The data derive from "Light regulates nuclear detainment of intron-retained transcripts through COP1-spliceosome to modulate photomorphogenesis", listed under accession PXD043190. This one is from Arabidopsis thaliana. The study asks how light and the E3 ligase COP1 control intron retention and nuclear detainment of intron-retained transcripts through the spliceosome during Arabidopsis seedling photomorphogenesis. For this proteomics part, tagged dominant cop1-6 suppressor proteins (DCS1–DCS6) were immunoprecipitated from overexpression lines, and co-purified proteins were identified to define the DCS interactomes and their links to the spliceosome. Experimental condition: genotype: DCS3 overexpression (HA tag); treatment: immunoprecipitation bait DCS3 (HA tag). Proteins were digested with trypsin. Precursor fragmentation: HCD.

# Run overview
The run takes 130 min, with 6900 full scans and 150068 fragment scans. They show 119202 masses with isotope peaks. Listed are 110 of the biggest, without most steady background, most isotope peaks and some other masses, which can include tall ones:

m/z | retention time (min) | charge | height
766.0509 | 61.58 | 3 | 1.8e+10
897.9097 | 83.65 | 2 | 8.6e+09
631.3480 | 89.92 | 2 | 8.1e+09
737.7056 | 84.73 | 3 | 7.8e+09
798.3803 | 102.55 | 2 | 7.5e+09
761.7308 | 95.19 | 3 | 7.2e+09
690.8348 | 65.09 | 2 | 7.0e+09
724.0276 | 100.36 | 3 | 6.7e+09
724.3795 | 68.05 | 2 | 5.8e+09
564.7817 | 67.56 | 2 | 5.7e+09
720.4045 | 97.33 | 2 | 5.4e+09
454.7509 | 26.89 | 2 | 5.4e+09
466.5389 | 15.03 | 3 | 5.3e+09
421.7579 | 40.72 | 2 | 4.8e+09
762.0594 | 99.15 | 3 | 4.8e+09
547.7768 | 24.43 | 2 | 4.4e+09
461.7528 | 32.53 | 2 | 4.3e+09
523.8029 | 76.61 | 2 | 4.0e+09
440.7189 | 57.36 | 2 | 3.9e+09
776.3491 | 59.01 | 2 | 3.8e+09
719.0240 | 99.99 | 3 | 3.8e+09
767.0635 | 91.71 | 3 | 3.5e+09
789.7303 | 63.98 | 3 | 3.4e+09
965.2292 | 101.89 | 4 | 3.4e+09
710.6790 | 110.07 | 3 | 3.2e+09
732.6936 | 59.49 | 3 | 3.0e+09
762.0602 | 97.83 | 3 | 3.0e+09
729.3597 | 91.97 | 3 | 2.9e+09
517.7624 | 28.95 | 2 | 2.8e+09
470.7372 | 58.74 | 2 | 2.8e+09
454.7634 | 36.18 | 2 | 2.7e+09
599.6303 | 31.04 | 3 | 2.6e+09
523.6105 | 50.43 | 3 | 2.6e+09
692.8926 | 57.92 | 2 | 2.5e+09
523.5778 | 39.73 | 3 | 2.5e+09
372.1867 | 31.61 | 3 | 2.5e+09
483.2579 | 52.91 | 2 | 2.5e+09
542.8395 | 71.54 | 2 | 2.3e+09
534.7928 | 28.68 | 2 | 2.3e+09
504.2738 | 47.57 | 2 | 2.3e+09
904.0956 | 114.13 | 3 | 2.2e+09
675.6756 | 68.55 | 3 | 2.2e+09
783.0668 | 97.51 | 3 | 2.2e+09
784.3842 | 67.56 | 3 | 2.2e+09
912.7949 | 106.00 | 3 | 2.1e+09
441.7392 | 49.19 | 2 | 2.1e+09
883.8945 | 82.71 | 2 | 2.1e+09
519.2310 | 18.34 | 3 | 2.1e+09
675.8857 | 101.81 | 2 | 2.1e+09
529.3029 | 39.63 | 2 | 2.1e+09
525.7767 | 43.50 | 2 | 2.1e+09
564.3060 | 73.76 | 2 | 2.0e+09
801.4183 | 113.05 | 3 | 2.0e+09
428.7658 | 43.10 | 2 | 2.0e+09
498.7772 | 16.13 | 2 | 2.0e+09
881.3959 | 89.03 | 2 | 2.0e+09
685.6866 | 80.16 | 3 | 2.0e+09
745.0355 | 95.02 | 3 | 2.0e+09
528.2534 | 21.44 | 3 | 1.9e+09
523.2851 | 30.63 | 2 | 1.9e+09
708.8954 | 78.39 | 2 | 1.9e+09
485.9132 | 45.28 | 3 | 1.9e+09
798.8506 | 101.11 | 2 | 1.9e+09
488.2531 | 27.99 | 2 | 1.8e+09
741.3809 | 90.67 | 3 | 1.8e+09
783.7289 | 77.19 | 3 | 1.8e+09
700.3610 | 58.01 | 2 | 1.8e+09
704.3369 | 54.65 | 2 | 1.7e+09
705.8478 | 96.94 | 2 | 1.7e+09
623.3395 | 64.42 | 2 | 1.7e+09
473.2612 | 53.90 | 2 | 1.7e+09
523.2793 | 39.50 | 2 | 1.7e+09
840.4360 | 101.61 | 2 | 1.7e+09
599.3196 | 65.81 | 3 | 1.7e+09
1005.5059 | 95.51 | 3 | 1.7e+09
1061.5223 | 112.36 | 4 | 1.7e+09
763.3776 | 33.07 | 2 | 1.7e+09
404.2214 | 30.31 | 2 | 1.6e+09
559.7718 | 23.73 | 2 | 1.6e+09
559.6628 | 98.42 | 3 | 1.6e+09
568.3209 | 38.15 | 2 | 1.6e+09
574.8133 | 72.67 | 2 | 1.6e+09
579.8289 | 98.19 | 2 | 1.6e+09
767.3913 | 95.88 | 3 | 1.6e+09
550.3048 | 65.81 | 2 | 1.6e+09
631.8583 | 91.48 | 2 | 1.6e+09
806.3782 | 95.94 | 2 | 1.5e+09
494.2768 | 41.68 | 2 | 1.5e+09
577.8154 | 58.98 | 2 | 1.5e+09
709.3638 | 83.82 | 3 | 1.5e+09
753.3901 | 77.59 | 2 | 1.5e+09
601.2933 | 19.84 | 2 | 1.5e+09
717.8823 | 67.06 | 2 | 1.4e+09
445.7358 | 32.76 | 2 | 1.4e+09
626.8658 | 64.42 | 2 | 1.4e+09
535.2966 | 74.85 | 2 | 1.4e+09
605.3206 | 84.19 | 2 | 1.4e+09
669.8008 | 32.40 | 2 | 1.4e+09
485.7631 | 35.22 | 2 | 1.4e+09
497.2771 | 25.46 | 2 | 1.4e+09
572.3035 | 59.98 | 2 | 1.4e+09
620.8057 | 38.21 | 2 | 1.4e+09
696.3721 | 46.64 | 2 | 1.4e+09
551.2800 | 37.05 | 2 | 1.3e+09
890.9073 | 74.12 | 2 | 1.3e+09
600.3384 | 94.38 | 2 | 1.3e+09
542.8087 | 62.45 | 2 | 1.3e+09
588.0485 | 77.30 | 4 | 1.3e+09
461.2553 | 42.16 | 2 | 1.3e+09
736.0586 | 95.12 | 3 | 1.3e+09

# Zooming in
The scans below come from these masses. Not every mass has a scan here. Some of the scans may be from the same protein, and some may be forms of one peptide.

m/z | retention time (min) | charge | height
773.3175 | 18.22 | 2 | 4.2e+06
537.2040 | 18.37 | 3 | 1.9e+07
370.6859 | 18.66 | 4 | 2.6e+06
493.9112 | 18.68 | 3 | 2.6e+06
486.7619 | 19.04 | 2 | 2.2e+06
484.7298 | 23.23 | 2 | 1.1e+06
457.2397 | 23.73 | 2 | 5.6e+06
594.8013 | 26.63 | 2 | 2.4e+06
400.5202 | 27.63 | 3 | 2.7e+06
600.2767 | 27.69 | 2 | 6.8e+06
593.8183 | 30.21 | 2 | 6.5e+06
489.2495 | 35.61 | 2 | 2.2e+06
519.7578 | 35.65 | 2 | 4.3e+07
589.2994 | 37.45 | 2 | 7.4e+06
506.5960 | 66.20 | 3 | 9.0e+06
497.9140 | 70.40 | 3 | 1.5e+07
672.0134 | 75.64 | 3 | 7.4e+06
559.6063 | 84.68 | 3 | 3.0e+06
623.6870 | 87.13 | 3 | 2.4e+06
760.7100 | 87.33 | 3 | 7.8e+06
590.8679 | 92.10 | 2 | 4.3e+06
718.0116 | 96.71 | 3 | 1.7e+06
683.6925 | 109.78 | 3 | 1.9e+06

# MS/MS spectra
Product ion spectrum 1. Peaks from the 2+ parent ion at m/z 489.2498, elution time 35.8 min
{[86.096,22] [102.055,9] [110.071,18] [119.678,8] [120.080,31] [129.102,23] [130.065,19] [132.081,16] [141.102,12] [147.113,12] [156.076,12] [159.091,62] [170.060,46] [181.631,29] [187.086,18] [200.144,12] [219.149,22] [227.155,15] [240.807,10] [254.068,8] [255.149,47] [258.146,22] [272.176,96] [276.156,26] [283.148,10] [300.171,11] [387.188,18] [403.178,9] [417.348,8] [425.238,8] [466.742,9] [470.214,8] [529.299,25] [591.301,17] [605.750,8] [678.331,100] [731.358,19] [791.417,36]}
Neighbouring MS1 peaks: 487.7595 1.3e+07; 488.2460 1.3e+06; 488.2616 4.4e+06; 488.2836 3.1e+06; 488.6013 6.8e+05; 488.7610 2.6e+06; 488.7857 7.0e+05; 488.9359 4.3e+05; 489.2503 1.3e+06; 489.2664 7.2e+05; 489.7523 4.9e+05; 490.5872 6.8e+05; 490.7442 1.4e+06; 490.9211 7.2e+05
Ion assignments: y1 (147.113), y2 (276.156), y5 (591.301), y6 (678.331), y7 (791.417), b2 (300.171), y1-H2O (129.102), y2-H2O (258.146), y3-H2O (387.188), a2 (272.176), imm(L/I) (86.096), imm(E) (102.055), imm(W) (159.091)
Top hit: WISSVEEK
Chance of being right: 0.99
Source protein: Probable sucrose-phosphate synthase 2 (SPS2, Q9FY54)

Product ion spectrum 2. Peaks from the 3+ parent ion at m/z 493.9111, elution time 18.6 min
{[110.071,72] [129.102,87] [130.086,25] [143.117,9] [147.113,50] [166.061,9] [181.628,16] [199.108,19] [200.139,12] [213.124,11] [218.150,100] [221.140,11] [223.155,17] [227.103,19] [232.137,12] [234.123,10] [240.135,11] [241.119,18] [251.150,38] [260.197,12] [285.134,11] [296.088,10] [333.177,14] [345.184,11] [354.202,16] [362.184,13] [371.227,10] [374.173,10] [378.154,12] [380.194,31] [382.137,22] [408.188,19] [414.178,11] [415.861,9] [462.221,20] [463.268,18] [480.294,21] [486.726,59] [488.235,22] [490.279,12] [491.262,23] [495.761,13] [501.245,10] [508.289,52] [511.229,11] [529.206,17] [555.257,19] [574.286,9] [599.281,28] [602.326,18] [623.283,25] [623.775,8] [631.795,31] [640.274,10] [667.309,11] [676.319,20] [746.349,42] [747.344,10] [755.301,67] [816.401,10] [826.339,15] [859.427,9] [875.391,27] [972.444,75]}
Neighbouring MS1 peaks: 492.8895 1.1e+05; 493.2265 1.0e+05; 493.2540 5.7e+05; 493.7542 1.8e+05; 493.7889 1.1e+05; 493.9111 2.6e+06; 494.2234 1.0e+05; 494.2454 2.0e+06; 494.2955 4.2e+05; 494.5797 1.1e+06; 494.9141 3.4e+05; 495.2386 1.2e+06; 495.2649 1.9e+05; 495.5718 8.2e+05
Ion assignments: y1 (147.113), y2 (218.150), y3 (333.177), y4 (462.221), y5 (599.281), y6 (746.349), y7 (875.391), y8 (972.444), y8^2+ (486.726), y9^2+ (555.257), y11^2+ (676.319), b3 (371.227), b4 (508.289), b9^2+ (574.286), b10^2+ (631.795), b11^2+ (667.309), y1-H2O (129.102), y1-NH3 (130.086), y2-H2O (200.139), b2-H2O (240.135), b2-NH3 (241.119), b3-NH3 (354.202), b4-H2O (490.279), b4-NH3 (491.262), b8-NH3^2+ (501.245), b10-NH3^2+ (623.283), a4 (480.294), precursor-NH3^3+ (488.235), internal PE-CO (199.108), internal LH-CO (223.155), internal PE (227.103), internal LH (251.150), internal FH (285.134), internal ELH-H2O (362.184), internal PEF (374.173), internal ELH (380.194), internal HED (382.137), internal EFH (414.178), internal HPEF (511.229), internal FHED (529.206), internal PEFHE (640.274), internal PEFHED (755.301), imm(H) (110.071)
Top hit: KELHPEFHEDAK
Chance of being right: 0.99
Source protein: Large ribosomal subunit protein bL31c (RPL31, Q9FWS4)

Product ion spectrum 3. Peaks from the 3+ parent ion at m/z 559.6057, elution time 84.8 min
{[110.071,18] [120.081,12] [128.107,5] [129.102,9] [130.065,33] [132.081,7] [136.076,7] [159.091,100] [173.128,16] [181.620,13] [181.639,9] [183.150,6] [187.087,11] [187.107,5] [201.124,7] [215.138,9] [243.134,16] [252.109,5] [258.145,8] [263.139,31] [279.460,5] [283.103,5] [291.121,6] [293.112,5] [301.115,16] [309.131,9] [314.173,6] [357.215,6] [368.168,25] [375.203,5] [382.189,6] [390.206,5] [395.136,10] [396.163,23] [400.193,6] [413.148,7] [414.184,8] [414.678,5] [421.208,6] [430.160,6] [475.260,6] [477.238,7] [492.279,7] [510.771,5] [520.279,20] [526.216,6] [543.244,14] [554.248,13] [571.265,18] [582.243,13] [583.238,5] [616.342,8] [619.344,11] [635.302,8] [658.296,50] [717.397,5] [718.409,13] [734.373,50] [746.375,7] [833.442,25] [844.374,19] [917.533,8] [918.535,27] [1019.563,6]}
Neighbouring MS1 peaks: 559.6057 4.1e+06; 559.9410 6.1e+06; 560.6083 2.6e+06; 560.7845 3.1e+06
Ion assignments: y2 (263.139), y3 (400.193), y5 (571.265), y6 (658.296), y7 (844.374), b2 (258.145), b3 (421.208), b4 (520.279), b5 (619.344), b6 (734.373), b7 (833.442), y3-H2O (382.189), a4 (492.279), internal NH (252.109), internal EY (293.112), internal GNH (309.131), internal VVD (314.173), internal SGNH (396.163), imm(H) (110.071), imm(F) (120.081), imm(Y) (136.076), imm(W) (159.091)
Top hit: KEYVVDVWSGNHPF
Chance of being right: 0.99
Source protein: Large ribosomal subunit protein bL31c (RPL31, Q9FWS4)

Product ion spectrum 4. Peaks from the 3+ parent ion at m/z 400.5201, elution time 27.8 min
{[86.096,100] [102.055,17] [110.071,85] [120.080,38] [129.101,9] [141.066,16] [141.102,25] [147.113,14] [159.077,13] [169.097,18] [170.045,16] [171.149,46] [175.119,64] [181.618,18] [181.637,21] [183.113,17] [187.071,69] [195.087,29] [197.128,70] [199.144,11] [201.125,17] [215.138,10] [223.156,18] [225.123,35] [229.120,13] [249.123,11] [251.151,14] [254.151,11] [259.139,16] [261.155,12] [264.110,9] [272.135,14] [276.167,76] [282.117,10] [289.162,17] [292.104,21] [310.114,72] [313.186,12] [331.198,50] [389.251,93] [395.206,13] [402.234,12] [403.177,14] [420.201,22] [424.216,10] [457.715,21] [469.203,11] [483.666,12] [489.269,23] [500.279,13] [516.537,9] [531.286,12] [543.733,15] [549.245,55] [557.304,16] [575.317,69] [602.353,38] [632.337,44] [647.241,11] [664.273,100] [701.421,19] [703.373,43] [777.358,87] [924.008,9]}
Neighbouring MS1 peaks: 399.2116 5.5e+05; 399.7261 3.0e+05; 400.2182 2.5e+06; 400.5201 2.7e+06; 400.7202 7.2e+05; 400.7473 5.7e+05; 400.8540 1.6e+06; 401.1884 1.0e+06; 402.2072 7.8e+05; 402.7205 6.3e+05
Ion assignments: y1 (175.119), y2 (289.162), y3 (420.201), y4 (549.245), y5 (664.273), y6 (777.358), y7^2+ (457.715), y9^2+ (543.733), b2 (229.120), y2-NH3 (272.135), y3-NH3 (403.177), y5-NH3 (647.241), a2 (201.125), internal DGH (310.114), imm(L/I) (86.096), imm(E) (102.055), imm(H) (110.071)
Top hit: IDGHIDEMNR
Chance of being right: 0.99
Source protein: COP9 signalosome complex subunit 2 (CSN2, Q8W207)

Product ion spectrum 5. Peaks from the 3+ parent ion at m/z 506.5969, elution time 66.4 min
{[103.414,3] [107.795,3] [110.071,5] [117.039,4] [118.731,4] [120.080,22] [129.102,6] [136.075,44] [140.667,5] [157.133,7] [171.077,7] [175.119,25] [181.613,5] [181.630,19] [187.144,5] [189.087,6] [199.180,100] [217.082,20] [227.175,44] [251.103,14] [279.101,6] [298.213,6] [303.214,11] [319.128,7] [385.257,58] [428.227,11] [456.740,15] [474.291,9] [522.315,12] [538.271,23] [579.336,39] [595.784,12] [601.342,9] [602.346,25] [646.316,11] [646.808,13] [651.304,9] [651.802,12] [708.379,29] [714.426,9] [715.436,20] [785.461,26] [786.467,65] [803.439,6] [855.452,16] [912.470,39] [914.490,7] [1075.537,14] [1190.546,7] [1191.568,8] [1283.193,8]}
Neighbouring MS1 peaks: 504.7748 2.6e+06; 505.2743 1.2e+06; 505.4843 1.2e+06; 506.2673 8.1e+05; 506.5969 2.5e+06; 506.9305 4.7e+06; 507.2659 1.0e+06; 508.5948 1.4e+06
Ion assignments: y1 (175.119), y3 (385.257), y4 (522.315), y5 (579.336), y6 (708.379), y7 (855.452), y7^2+ (428.227), y8 (912.470), y8^2+ (456.740), y9 (1075.537), y9^2+ (538.271), y10 (1190.546), y10^2+ (595.784), y11^2+ (646.316), b2 (227.175), a2 (199.180), internal TD-CO (189.087), internal TD (217.082), imm(H) (110.071), imm(F) (120.080), imm(Y) (136.075)
Top hit: ILTDYGFEGHPLR
Chance of being right: 0.99
Source protein: NADH dehydrogenase [ubiquinone] iron-sulfur protein 3 (NAD9, Q95748)

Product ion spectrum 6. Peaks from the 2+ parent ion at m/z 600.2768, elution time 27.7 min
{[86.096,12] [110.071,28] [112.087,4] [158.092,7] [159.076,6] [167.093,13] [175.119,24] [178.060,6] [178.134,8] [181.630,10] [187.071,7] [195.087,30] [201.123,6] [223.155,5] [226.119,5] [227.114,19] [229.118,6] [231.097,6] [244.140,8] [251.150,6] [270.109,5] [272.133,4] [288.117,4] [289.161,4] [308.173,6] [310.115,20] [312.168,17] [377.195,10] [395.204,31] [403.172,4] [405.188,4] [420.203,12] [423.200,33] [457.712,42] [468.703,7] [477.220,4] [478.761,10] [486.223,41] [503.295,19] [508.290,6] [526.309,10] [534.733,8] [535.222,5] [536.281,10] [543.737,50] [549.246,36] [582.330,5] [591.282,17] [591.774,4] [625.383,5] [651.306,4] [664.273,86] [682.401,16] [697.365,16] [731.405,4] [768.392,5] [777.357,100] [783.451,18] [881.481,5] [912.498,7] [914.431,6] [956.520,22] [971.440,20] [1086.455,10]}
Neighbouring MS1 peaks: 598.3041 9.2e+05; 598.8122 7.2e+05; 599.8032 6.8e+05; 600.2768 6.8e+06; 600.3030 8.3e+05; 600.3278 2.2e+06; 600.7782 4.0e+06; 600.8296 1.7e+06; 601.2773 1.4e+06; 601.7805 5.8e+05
Same neutral mass as scan 4, at another charge and at about the same time. Recurring here: scan 4's y1, y2, y3, y4, y5, y6, y7^2+ and y9^2+.
Ion assignments: y1 (175.119), y2 (289.161), y3 (420.203), y4 (549.246), y5 (664.273), y6 (777.357), y7^2+ (457.712), y8 (971.440), y8^2+ (486.223), y9 (1086.455), y9^2+ (543.737), b2 (229.118), b4 (423.200), b5 (536.281), b6 (651.306), y1-NH3 (158.092), y2-NH3 (272.133), y3-NH3 (403.172), y8-H2O^2+ (477.220), y9-H2O^2+ (534.733), y9-NH3^2+ (535.222), b4-H2O (405.188), a2 (201.123), a4 (395.204), a5 (508.290), internal GH-CO (167.093), internal GH (195.087), internal HI-CO (223.155), internal HI (251.150), internal GHI (308.173), internal DGH (310.115), imm(L/I) (86.096), imm(H) (110.071), imm(R-NH3) (112.087)
Top hit: IDGHIDEMNR
Chance of being right: 0.99
Source protein: COP9 signalosome complex subunit 2 (CSN2, Q8W207)

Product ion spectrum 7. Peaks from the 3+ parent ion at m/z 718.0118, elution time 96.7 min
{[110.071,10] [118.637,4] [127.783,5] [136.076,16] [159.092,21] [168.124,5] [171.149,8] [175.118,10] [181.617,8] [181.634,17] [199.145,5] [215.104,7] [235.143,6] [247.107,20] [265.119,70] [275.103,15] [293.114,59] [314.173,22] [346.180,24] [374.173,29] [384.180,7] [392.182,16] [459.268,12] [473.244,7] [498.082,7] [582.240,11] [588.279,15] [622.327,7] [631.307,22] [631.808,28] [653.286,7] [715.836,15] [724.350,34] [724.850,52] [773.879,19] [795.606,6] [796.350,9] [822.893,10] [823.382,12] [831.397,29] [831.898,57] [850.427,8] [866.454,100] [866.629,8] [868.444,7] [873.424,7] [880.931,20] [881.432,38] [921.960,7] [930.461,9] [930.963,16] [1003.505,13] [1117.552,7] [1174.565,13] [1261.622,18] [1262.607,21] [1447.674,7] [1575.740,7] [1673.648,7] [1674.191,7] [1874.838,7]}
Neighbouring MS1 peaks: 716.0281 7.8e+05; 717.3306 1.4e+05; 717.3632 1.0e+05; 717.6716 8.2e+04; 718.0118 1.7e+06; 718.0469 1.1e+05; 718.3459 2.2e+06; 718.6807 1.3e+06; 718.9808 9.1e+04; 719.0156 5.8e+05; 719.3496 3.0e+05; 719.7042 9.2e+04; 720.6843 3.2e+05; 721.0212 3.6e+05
Ion assignments: y1 (175.118), y3 (346.180), y4 (459.268), y5 (622.327), y7 (866.454), y8 (1003.505), y9 (1117.552), y10 (1174.565), y11 (1261.622), y11^2+ (631.307), y12 (1447.674), y12^2+ (724.350), y13^2+ (773.879), y14^2+ (831.397), y15^2+ (880.931), y16^2+ (930.461), b2 (293.114), b3 (392.182), y12-NH3^2+ (715.836), y14-NH3^2+ (822.893), y16-NH3^2+ (921.960), b2-H2O (275.103), b3-H2O (374.173), b4-H2O (473.244), b7-H2O (873.424), a2 (265.119), internal VV-CO (171.149), internal VV (199.145), internal VD (215.104), internal VVD (314.173), imm(H) (110.071), imm(Y) (136.076), imm(W) (159.092), y11^2+ 13C (631.808), y12^2+ 13C (724.850), y14^2+ 13C (831.898), y15^2+ 13C (881.432), y16^2+ 13C (930.963)
Top hit: EYVVDVWSGNHPFYLGNR
Chance of being right: 0.99
Source protein: Large ribosomal subunit protein bL31c (RPL31, Q9FWS4)

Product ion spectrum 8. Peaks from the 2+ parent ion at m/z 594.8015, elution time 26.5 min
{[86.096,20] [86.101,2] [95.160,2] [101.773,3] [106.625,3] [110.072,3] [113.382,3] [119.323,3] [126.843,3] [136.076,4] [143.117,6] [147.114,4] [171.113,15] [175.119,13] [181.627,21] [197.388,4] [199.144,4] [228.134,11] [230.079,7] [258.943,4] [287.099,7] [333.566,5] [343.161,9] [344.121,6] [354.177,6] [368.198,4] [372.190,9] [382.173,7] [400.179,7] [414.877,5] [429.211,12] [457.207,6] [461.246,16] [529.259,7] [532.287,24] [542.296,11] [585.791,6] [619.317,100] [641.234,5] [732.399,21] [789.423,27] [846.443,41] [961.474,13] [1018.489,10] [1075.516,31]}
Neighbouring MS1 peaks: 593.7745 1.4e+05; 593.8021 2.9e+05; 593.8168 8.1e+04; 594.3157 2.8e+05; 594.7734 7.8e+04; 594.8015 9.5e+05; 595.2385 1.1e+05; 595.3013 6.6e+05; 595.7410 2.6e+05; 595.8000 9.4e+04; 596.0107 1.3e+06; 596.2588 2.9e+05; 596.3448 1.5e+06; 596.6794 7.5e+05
Ion assignments: y1 (175.119), y4 (461.246), y5 (532.287), y6 (619.317), y7 (732.399), y8 (789.423), y9 (846.443), y10 (961.474), y11 (1018.489), y12 (1075.516), b2 (171.113), b3 (228.134), b4 (343.161), b5 (400.179), b6 (457.207), y12-H2O^2+ (529.259), b5-H2O (382.173), a2 (143.117), a5 (372.190), a6 (429.211), precursor-H2O^2+ (585.791), internal GGD (230.079), internal GGDG (287.099), imm(L/I) (86.096)
Top hit: LGGDGGISASAQR
Chance of being right: 0.99
Source protein: Eukaryotic translation initiation factor 3 subunit C (C24_LOCUS15876, A0A5S9XLD4)

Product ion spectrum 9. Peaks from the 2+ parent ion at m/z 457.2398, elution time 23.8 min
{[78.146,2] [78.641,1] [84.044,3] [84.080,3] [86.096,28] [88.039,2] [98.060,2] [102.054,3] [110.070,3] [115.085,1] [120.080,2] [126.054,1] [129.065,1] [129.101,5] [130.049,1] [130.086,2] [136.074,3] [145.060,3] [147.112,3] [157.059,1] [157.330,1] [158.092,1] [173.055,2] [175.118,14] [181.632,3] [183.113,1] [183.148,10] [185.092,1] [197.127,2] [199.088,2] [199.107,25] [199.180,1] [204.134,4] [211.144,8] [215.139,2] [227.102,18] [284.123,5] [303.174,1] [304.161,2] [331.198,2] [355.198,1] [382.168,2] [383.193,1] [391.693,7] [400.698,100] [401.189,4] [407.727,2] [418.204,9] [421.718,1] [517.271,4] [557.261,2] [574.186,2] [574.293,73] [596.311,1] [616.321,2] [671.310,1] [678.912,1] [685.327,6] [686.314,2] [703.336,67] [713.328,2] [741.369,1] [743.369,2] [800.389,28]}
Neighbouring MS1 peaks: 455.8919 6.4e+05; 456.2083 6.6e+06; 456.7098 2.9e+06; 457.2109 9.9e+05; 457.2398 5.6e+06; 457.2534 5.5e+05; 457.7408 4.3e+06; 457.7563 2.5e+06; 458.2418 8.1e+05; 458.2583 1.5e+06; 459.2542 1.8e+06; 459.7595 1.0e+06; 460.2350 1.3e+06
Ion assignments: y1 (175.118), y2 (304.161), y3 (418.204), y4 (517.271), y5 (574.293), y6 (703.336), y7 (800.389), y7^2+ (400.698), b2 (211.144), y1-NH3 (158.092), y6-H2O (685.327), y6-NH3 (686.314), y7-H2O^2+ (391.693), a2 (183.148), internal PE-CO (199.107), internal PE (227.102), internal PEG (284.123), internal PEGV (383.193), imm(E-H2O) (84.044), imm(L/I) (86.096), imm(E) (102.054)
Top hit: LPEGVNER
Chance of being right: 0.99
Source protein: Mitochondrial Rho GTPase 1 (MIRO1, Q8RXF8)

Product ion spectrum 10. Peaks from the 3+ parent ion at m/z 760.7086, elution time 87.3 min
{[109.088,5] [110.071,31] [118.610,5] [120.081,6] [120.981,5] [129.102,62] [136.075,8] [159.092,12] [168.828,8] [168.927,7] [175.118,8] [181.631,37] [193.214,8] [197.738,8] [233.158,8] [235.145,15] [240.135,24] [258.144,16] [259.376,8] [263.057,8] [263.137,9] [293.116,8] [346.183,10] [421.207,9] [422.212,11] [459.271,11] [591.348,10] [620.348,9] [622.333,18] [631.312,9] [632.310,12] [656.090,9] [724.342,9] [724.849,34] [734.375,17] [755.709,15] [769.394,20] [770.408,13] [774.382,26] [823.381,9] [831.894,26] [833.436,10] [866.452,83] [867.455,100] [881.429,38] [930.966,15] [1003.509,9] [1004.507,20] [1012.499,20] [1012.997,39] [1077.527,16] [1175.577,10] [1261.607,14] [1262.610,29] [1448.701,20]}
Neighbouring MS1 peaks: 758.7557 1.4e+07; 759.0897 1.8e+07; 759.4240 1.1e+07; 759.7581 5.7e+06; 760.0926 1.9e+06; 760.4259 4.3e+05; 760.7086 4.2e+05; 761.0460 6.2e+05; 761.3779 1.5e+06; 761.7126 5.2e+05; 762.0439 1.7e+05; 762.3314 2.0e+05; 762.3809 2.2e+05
Against scan 7, the neutral mass is about 128.09 Da heavier. Recurring here: scan 7's y3, y4, y5, y7, y8, y11, y11^2+ and y12^2+. Shifted by that mass: scan 7's b2 to 421.207 (b3 here).
Ion assignments: y1 (175.118), y3 (346.183), y4 (459.271), y5 (622.333), y6 (769.394), y7 (866.452), y8 (1003.509), y11 (1261.607), y11^2+ (631.312), y12^2+ (724.342), b2 (258.144), b3 (421.207), b6 (734.375), b7 (833.436), b2-H2O (240.135), imm(H) (110.071), imm(F) (120.081), imm(Y) (136.075), imm(W) (159.092)
Top hit: KEYVVDVWSGNHPFYLGNR
Chance of being right: 0.99
Source protein: Large ribosomal subunit protein bL31c (RPL31, Q9FWS4)

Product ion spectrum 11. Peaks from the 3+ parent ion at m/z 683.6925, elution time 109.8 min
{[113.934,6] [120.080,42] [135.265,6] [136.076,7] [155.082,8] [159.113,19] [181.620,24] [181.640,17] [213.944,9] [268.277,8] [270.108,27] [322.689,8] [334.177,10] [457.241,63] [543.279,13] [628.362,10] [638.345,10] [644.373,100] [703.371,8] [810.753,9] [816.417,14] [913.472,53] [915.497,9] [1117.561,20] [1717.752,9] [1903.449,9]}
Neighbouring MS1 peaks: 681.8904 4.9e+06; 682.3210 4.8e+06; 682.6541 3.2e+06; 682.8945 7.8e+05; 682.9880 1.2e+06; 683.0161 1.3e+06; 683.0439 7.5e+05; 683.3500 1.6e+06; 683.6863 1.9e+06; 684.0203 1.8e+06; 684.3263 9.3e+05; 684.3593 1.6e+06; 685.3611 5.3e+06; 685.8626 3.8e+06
Ion assignments: y6 (644.373), y6^2+ (322.689), y8 (816.417), y9 (913.472), y9^2+ (457.241), y11 (1117.561), b5 (543.279), b6-H2O (638.345), a2 (159.113), internal PG (155.082), internal PGD (270.108), internal YIG (334.177), imm(F) (120.080), imm(Y) (136.076)
Top hit: SVENLIYIGFPGDPSTAIR
Chance of being right: 0.90
Source protein: Mitochondrial Rho GTPase 1 (MIRO1, Q8RXF8)

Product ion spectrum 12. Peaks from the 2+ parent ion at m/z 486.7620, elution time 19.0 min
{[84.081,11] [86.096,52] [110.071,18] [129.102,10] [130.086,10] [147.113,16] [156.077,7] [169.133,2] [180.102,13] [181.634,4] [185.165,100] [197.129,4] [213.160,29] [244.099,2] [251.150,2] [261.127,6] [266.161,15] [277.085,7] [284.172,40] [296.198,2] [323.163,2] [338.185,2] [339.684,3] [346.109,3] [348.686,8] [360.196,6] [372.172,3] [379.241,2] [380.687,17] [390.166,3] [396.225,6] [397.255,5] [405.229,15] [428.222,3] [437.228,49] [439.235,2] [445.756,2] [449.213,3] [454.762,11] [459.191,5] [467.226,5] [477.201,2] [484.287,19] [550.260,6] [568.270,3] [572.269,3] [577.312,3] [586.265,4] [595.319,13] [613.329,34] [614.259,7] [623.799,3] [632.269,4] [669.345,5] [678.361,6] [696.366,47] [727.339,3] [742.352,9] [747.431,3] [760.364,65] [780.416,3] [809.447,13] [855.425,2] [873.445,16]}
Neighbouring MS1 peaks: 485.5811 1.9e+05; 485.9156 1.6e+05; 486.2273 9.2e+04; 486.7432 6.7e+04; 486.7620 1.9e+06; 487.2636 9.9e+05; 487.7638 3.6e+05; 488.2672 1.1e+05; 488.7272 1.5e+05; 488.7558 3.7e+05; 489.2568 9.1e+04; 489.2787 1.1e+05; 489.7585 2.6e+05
Ion assignments: y1 (147.113), y2 (284.172), y3 (397.255), y4 (484.287), y5 (613.329), y6 (760.364), y6^2+ (380.687), y7 (873.445), y7^2+ (437.228), b2 (213.160), b3 (360.196), y1-H2O (129.102), y1-NH3 (130.086), y2-H2O (266.161), y5-H2O (595.319), y6-CH4SO (696.366), y6-H2O (742.352), y6-CH4SO^2+ (348.686), y6-NH3^2+ (372.172), y7-CH4SO (809.447), y7-CH4SO^2+ (405.229), y7-H2O^2+ (428.222), b3-CH4SO (296.198), a2 (185.165), precursor-CH4SO^2+ (454.762), internal IH (251.150), internal LM[Oxidation] (261.127), internal M[Oxidation]E (277.085), internal LM[Oxidation]E (390.166), internal ESIH (467.226), internal LM[Oxidation]ES (477.201), imm(K-NH3) (84.081), imm(L/I) (86.096), imm(H) (110.071)
Top hit: VLM[Oxidation]ESIHK
Chance of being right: 0.99
Source protein: Large ribosomal subunit protein eL19x (RPL19A, Q9SRX2) (or a close relative)

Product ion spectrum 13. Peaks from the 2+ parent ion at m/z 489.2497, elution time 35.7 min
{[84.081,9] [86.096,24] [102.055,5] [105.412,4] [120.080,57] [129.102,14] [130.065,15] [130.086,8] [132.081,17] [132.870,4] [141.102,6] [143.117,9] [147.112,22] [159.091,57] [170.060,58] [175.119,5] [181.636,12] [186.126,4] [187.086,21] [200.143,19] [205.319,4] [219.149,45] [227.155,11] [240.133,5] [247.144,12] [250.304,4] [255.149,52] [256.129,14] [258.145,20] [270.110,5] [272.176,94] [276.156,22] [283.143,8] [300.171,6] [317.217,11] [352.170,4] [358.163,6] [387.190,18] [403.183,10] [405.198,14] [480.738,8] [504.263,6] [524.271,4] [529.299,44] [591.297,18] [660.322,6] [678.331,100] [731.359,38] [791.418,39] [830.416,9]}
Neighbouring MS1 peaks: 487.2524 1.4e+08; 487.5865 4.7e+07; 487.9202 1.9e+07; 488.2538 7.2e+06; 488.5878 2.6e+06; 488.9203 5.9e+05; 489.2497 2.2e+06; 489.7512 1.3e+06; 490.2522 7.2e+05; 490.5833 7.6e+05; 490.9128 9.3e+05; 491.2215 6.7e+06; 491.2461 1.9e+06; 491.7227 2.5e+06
The same precursor as scan 1 and at about the same time. Shared peaks include that scan's b2, y1, y2, y5, y6 and y7.
Ion assignments: y1 (147.112), y2 (276.156), y3 (405.198), y4 (504.263), y5 (591.297), y6 (678.331), y7 (791.418), b2 (300.171), y1-H2O (129.102), y1-NH3 (130.086), y2-H2O (258.145), y3-H2O (387.190), y6-H2O (660.322), a2 (272.176), precursor-NH3^2+ (480.738), internal VEE (358.163), internal SSVE (403.183), imm(K-NH3) (84.081), imm(L/I) (86.096), imm(E) (102.055), imm(W) (159.091)
Top hit: WISSVEEK
Chance of being right: 0.99
Source protein: Probable sucrose-phosphate synthase 2 (SPS2, Q9FY54)

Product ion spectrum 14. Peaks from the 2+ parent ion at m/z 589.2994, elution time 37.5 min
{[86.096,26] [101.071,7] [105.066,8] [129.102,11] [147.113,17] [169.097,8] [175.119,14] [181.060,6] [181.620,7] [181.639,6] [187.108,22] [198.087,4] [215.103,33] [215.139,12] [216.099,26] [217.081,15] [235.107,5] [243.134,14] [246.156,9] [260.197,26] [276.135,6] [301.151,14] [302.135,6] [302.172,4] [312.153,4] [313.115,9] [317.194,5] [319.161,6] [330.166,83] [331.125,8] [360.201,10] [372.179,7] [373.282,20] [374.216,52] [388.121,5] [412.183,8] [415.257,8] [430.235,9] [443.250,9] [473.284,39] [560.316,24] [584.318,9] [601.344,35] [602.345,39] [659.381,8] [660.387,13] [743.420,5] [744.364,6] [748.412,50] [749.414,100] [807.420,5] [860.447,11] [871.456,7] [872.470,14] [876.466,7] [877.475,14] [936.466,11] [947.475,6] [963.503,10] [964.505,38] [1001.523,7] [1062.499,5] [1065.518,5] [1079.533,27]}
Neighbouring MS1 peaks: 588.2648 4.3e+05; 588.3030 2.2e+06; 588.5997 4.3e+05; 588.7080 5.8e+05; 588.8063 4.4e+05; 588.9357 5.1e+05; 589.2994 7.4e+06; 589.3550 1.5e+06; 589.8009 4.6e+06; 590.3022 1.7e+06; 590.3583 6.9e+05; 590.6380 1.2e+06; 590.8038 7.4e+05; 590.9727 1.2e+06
Ion assignments: y1 (175.119), y2 (246.156), y3 (317.194), y4 (374.216), y5 (473.284), y6 (601.344), y7 (748.412), y8 (876.466), y9 (963.503), b2 (215.103), b3 (302.135), y6-NH3 (584.318), b4-H2O (412.183), a2 (187.108), internal DSQ-H2O (313.115), internal DSQ (331.125), imm(Q) (101.071)
Top hit: VDSQFQVGAAR
Chance of being right: 0.99
Source protein: Expressed protein (At2g44640, O80503)

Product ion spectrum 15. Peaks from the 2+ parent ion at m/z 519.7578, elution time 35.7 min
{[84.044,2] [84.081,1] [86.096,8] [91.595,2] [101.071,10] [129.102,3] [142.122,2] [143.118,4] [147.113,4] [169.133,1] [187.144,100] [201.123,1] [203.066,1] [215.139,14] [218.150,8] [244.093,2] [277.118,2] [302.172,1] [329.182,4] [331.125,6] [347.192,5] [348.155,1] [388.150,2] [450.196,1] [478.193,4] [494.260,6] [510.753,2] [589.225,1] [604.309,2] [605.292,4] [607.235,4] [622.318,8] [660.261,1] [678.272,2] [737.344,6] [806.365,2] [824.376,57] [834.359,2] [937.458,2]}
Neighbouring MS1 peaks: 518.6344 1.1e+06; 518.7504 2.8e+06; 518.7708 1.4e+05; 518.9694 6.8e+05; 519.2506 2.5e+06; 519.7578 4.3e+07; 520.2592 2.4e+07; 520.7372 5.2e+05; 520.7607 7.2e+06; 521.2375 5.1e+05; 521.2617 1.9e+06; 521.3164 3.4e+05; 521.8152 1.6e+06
Ion assignments: y1 (147.113), y2 (218.150), y3 (347.192), y4 (494.260), y5 (622.318), y6 (737.344), y7 (824.376), y8 (937.458), b2 (215.139), b3 (302.172), y1-H2O (129.102), y2-NH3 (201.123), y3-H2O (329.182), y5-H2O (604.309), y5-NH3 (605.292), y7-H2O (806.365), a2 (187.144), precursor-H2O^2+ (510.753), internal SD (203.066), internal DQ (244.093), internal FE (277.118), internal SDQ (331.125), internal FEA (348.155), internal SDQF (478.193), imm(E-H2O) (84.044), imm(K-NH3) (84.081), imm(L/I) (86.096), imm(Q) (101.071)
Top hit: TLSDQFEAK
Chance of being right: 0.99
Source protein: Large ribosomal subunit protein eL19x (RPL19A, Q9SRX2) (or a close relative)

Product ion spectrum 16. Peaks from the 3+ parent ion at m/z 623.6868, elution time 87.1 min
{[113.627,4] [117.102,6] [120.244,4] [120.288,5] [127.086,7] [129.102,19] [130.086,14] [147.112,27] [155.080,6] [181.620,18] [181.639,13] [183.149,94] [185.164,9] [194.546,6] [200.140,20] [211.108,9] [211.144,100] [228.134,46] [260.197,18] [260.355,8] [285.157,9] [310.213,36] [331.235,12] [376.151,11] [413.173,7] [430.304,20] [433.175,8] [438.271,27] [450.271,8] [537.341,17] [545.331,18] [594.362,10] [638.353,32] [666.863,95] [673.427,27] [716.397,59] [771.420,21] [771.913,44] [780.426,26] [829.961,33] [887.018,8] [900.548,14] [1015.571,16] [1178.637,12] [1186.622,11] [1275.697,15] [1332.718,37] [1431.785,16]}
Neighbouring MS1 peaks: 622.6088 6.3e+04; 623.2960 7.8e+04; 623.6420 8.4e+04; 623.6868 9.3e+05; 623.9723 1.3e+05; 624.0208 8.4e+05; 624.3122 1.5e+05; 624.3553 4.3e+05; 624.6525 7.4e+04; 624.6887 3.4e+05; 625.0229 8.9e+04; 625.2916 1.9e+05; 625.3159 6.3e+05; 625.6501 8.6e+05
Ion assignments: y1 (147.112), y2 (260.197), y3 (331.235), y4 (430.304), y5 (545.331), y6 (673.427), y8 (900.548), y9 (1015.571), y10 (1178.637), y11 (1275.697), y11^2+ (638.353), y12 (1332.718), y12^2+ (666.863), y13 (1431.785), y13^2+ (716.397), y14^2+ (780.426), y15^2+ (829.961), b2 (211.144), b3 (310.213), b4 (438.271), b5 (537.341), b6 (594.362), y1-H2O (129.102), y1-NH3 (130.086), y14-H2O^2+ (771.420), y14-NH3^2+ (771.913), a2 (183.149), internal GP-CO (127.086), internal GP (155.080), internal VQ-CO (200.140), internal VQ (228.134), internal QVG (285.157), internal PYD (376.151), internal GPYD (433.175)
Top hit: PLVQVGPYDNLKDVALK
Chance of being right: 0.99
Source protein: Sucrose nonfermenting 4-like protein (SNF4, Q944A6)

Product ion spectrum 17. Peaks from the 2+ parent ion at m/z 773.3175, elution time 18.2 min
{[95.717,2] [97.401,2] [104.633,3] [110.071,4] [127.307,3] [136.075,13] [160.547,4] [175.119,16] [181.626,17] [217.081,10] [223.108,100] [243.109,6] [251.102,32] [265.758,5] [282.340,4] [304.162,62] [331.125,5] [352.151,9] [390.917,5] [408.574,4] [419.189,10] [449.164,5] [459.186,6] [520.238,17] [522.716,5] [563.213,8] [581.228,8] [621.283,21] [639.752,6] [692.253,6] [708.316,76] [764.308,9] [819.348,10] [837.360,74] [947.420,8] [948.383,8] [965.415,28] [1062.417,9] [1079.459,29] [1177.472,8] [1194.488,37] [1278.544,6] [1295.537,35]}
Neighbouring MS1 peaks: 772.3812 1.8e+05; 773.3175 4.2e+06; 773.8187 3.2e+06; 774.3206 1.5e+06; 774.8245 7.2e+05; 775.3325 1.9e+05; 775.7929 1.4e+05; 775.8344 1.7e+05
Ion assignments: y1 (175.119), y2 (304.162), y3 (419.189), y4 (520.238), y5 (621.283), y6 (708.316), y7 (837.360), y8 (965.415), y9 (1079.459), y10 (1194.488), y11 (1295.537), b2 (251.102), b3 (352.151), y7-H2O (819.348), y8-NH3 (948.383), y10-NH3 (1177.472), y11-NH3^2+ (639.752), b4-H2O (449.164), b5-H2O (563.213), b6-NH3 (692.253), a2 (223.108), precursor-H2O^2+ (764.308), internal TD (217.081), internal NQ (243.109), internal TDN (331.125), internal TDNQ (459.186), imm(Y) (136.075)
Top hit: SYTDNQESTTDER
Chance of being right: 0.99
Source protein: Mitochondrial Rho GTPase 1 (MIRO1, Q8RXF8)

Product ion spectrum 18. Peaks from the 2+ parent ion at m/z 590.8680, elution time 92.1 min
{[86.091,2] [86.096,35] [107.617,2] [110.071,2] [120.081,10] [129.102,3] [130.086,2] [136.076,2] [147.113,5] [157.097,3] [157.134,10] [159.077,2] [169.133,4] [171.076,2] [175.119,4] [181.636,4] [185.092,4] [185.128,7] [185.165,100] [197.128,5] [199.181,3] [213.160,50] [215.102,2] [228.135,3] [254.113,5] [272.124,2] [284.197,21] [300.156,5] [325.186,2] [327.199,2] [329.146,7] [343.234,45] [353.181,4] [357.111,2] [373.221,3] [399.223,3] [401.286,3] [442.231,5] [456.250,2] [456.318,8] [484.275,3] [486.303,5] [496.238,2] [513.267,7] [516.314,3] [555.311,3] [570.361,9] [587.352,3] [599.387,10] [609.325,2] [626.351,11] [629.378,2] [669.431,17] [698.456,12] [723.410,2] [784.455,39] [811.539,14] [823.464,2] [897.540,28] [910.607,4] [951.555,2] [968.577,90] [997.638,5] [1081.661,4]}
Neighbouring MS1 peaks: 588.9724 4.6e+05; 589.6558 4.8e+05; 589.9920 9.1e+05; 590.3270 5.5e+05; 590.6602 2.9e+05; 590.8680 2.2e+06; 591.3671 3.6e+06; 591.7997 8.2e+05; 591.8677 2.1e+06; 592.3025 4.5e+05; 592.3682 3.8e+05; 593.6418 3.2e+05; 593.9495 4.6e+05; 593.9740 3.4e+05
Ion assignments: y1 (147.113), y3 (343.234), y4 (456.318), y5 (570.361), y6 (669.431), y7 (784.455), y8 (897.540), y9 (968.577), y10 (1081.661), b2 (213.160), b3 (284.197), y1-H2O (129.102), y1-NH3 (130.086), y9-NH3 (951.555), a2 (185.165), internal IA-CO (157.134), internal PV-CO (169.133), internal IA (185.128), internal PV (197.128), internal DV (215.102), internal NL (228.135), internal ALD (300.156), internal NLP (325.186), internal DVN (329.146), internal ALDV (399.223), internal LDVN (442.231), imm(L/I) (86.096)
Top hit: VIALDVNLPVK
Chance of being right: 0.99
Source protein: Sucrose nonfermenting 4-like protein (SNF4, Q944A6)

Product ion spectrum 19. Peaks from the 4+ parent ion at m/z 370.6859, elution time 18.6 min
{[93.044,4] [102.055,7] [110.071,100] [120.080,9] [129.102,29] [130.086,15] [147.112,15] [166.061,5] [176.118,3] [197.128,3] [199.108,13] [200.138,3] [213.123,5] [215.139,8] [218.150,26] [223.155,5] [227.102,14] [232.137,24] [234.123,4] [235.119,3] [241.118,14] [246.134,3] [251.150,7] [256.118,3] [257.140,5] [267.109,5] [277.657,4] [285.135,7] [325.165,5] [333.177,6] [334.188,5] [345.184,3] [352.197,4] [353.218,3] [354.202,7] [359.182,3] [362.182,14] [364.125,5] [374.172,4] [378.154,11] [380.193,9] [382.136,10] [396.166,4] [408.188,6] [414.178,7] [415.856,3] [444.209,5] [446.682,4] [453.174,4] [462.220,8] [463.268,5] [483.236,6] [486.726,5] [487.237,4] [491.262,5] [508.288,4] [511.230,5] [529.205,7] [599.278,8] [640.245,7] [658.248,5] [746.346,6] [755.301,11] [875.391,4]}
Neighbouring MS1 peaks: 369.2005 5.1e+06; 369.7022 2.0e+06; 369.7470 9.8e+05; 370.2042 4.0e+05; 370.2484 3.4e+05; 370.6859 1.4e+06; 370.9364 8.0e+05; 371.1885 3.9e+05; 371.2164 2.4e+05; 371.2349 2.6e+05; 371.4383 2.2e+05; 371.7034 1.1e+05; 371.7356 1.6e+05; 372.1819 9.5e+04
The same neutral mass as scan 2, in a different charge state and at about the same time. Recurring here: scan 2's y1, y2, y3, y4, y5, y6, y7 and y8^2+.
Ion assignments: y1 (147.112), y2 (218.150), y3 (333.177), y4 (462.220), y5 (599.278), y6 (746.346), y7 (875.391), y8^2+ (486.726), b4 (508.288), y1-H2O (129.102), y1-NH3 (130.086), y2-H2O (200.138), y4-H2O (444.209), b2-NH3 (241.118), b3-H2O (353.218), b3-NH3 (354.202), b4-NH3 (491.262), b4-NH3^2+ (246.134), b6-NH3^2+ (359.182), internal PE-CO (199.108), internal LH-CO (223.155), internal PE (227.102), internal HP (235.119), internal LH (251.150), internal FH-CO (257.140), internal HE (267.109), internal FH (285.135), internal ELH-H2O (362.182), internal HED-H2O (364.125), internal PEF (374.172), internal ELH (380.193), internal HED (382.136), internal EFH-H2O (396.166), internal EFH (414.178), internal HEDA (453.174), internal HPEF (511.230), internal FHED (529.205), internal PEFHED (755.301), imm(E) (102.055), imm(H) (110.071), imm(F) (120.080)
Top hit: KELHPEFHEDAK
Chance of being right: 0.99
Source protein: Large ribosomal subunit protein bL31c (RPL31, Q9FWS4)

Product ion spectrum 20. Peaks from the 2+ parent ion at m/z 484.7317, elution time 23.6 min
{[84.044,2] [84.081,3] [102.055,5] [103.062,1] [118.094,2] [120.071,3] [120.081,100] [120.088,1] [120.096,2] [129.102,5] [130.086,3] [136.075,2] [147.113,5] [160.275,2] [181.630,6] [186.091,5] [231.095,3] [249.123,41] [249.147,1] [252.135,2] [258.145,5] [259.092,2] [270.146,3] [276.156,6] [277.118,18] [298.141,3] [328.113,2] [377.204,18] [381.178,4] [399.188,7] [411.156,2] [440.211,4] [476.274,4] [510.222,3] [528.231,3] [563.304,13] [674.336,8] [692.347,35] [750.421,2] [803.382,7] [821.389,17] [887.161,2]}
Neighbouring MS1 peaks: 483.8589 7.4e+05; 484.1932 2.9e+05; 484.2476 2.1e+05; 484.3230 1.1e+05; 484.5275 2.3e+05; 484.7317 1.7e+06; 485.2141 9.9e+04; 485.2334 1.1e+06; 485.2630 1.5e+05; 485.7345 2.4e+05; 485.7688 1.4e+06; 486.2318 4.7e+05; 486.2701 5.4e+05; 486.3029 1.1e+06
Ion assignments: y1 (147.113), y2 (276.156), y3 (377.204), y4 (476.274), y5 (563.304), y6 (692.347), y7 (821.389), b2 (277.118), y1-H2O (129.102), y1-NH3 (130.086), y2-H2O (258.145), y6-H2O (674.336), y7-H2O (803.382), a2 (249.123), internal TE (231.095), internal EE (259.092), imm(E-H2O) (84.044), imm(K-NH3) (84.081), imm(E) (102.055), imm(F) (120.081)
Top hit: FEESVTEK
Chance of being right: 0.99
Source protein: Argininosuccinate lyase, chloroplastic (At5g10920, Q9LEU8)

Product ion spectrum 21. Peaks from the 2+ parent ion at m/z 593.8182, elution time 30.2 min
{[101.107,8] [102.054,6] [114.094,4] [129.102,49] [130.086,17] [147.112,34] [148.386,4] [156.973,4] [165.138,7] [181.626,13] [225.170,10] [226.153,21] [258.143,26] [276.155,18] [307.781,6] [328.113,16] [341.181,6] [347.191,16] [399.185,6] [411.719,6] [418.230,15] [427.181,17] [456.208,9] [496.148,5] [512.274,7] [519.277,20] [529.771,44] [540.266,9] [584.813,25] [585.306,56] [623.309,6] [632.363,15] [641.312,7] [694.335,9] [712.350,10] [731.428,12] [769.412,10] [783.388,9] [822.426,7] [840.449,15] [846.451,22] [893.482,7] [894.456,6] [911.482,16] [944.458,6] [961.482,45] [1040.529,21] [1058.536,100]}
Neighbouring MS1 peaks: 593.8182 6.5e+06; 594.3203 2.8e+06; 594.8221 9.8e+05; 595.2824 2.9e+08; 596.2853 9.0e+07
Ion assignments: y1 (147.112), y2 (276.155), y3 (347.191), y4 (418.230), y5 (519.277), y6 (632.363), y7 (731.428), y8 (846.451), y9 (961.482), y10 (1058.536), y10^2+ (529.771), b2 (226.153), b3 (341.181), b4 (456.208), b7 (769.412), b8 (840.449), b9 (911.482), b10 (1040.529), y1-H2O (129.102), y1-NH3 (130.086), y2-H2O (258.143), y9-NH3 (944.458), b8-H2O (822.426), b8-H2O^2+ (411.719), b9-NH3 (894.456), a1 (101.107), precursor-H2O^2+ (584.813), precursor-NH3^2+ (585.306), internal PDD (328.113), internal PDDV (427.181), internal PDDVL (540.266), internal PDDVLT (641.312), imm(E) (102.054)
Top hit: KPDDVLTAAEK
Chance of being right: 0.99
Source protein: HVA22-like protein a (HVA22A, Q9S7V4)

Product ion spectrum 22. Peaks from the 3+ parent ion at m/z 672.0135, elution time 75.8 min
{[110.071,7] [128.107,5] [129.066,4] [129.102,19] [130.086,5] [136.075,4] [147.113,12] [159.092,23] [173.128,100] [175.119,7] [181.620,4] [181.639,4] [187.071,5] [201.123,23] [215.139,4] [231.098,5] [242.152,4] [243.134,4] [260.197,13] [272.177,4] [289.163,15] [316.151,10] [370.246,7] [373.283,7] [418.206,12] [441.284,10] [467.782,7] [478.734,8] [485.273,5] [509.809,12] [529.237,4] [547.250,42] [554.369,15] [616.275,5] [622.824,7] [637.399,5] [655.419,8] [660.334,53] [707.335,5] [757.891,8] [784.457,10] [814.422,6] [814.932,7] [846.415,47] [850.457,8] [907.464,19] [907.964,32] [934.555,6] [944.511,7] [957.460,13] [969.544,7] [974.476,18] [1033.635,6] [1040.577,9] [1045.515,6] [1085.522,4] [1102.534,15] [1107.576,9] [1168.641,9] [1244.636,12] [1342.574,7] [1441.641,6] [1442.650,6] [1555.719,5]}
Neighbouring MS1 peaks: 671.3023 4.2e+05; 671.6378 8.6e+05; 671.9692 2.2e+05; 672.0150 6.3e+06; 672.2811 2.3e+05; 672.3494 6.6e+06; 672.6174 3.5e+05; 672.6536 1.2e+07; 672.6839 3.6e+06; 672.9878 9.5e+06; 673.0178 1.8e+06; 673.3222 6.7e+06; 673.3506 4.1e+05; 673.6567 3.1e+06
Ion assignments: no ion series assigned
Top hit: unassigned

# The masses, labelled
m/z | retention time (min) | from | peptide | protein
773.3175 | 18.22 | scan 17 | SYTDNQESTTDER | MIRO1
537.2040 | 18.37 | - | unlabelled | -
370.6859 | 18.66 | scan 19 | KELHPEFHEDAK | RPL31
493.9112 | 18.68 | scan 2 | KELHPEFHEDAK | RPL31
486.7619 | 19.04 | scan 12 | VLM[Oxidation]ESIHK | RPL19A (or a close relative)
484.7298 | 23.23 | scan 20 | FEESVTEK | At5g10920
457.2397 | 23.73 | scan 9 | LPEGVNER | MIRO1
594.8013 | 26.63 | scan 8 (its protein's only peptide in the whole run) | LGGDGGISASAQR | Eukaryotic translation initiation factor 3 subunit C (A0A5S9XLD4) (rests on one peptide)
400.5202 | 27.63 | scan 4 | IDGHIDEMNR | CSN2
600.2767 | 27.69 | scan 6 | IDGHIDEMNR | CSN2
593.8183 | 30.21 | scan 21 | KPDDVLTAAEK | HVA22A
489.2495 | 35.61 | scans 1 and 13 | WISSVEEK | SPS2
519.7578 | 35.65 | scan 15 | TLSDQFEAK | RPL19A (or a close relative)
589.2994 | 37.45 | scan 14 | VDSQFQVGAAR | Expressed protein (O80503)
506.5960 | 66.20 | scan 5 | ILTDYGFEGHPLR | NAD9
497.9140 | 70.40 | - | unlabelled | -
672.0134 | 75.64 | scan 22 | unlabelled | -
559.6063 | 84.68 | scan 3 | KEYVVDVWSGNHPF | RPL31
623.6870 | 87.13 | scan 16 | PLVQVGPYDNLKDVALK | SNF4
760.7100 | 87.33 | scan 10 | KEYVVDVWSGNHPFYLGNR | RPL31
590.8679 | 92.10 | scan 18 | VIALDVNLPVK | SNF4
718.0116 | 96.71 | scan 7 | EYVVDVWSGNHPFYLGNR | RPL31
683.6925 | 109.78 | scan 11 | SVENLIYIGFPGDPSTAIR | MIRO1

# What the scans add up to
- Scans 2, 3, 7, 10 and 19: 4 peptides of Large ribosomal subunit protein bL31c (RPL31, Q9FWS4). These scans cover residues 51-62 and 78-96 of its 144 residues.
- Scans 9, 11 and 17: 3 peptides of Mitochondrial Rho GTPase 1 (MIRO1, Q8RXF8). These scans cover residues 251-258, 393-411 and 453-465 of its 648 residues.
- Scans 12 and 15: 2 peptides of Large ribosomal subunit protein eL19x (RPL19A, Q9SRX2). These scans cover residues 137-144 and 154-162 of its 214 residues. Each could also come from a close relative.
- Scans 16 and 18: 2 peptides of Sucrose nonfermenting 4-like protein (SNF4, Q944A6). These scans cover residues 172-182 and 263-279 of its 487 residues.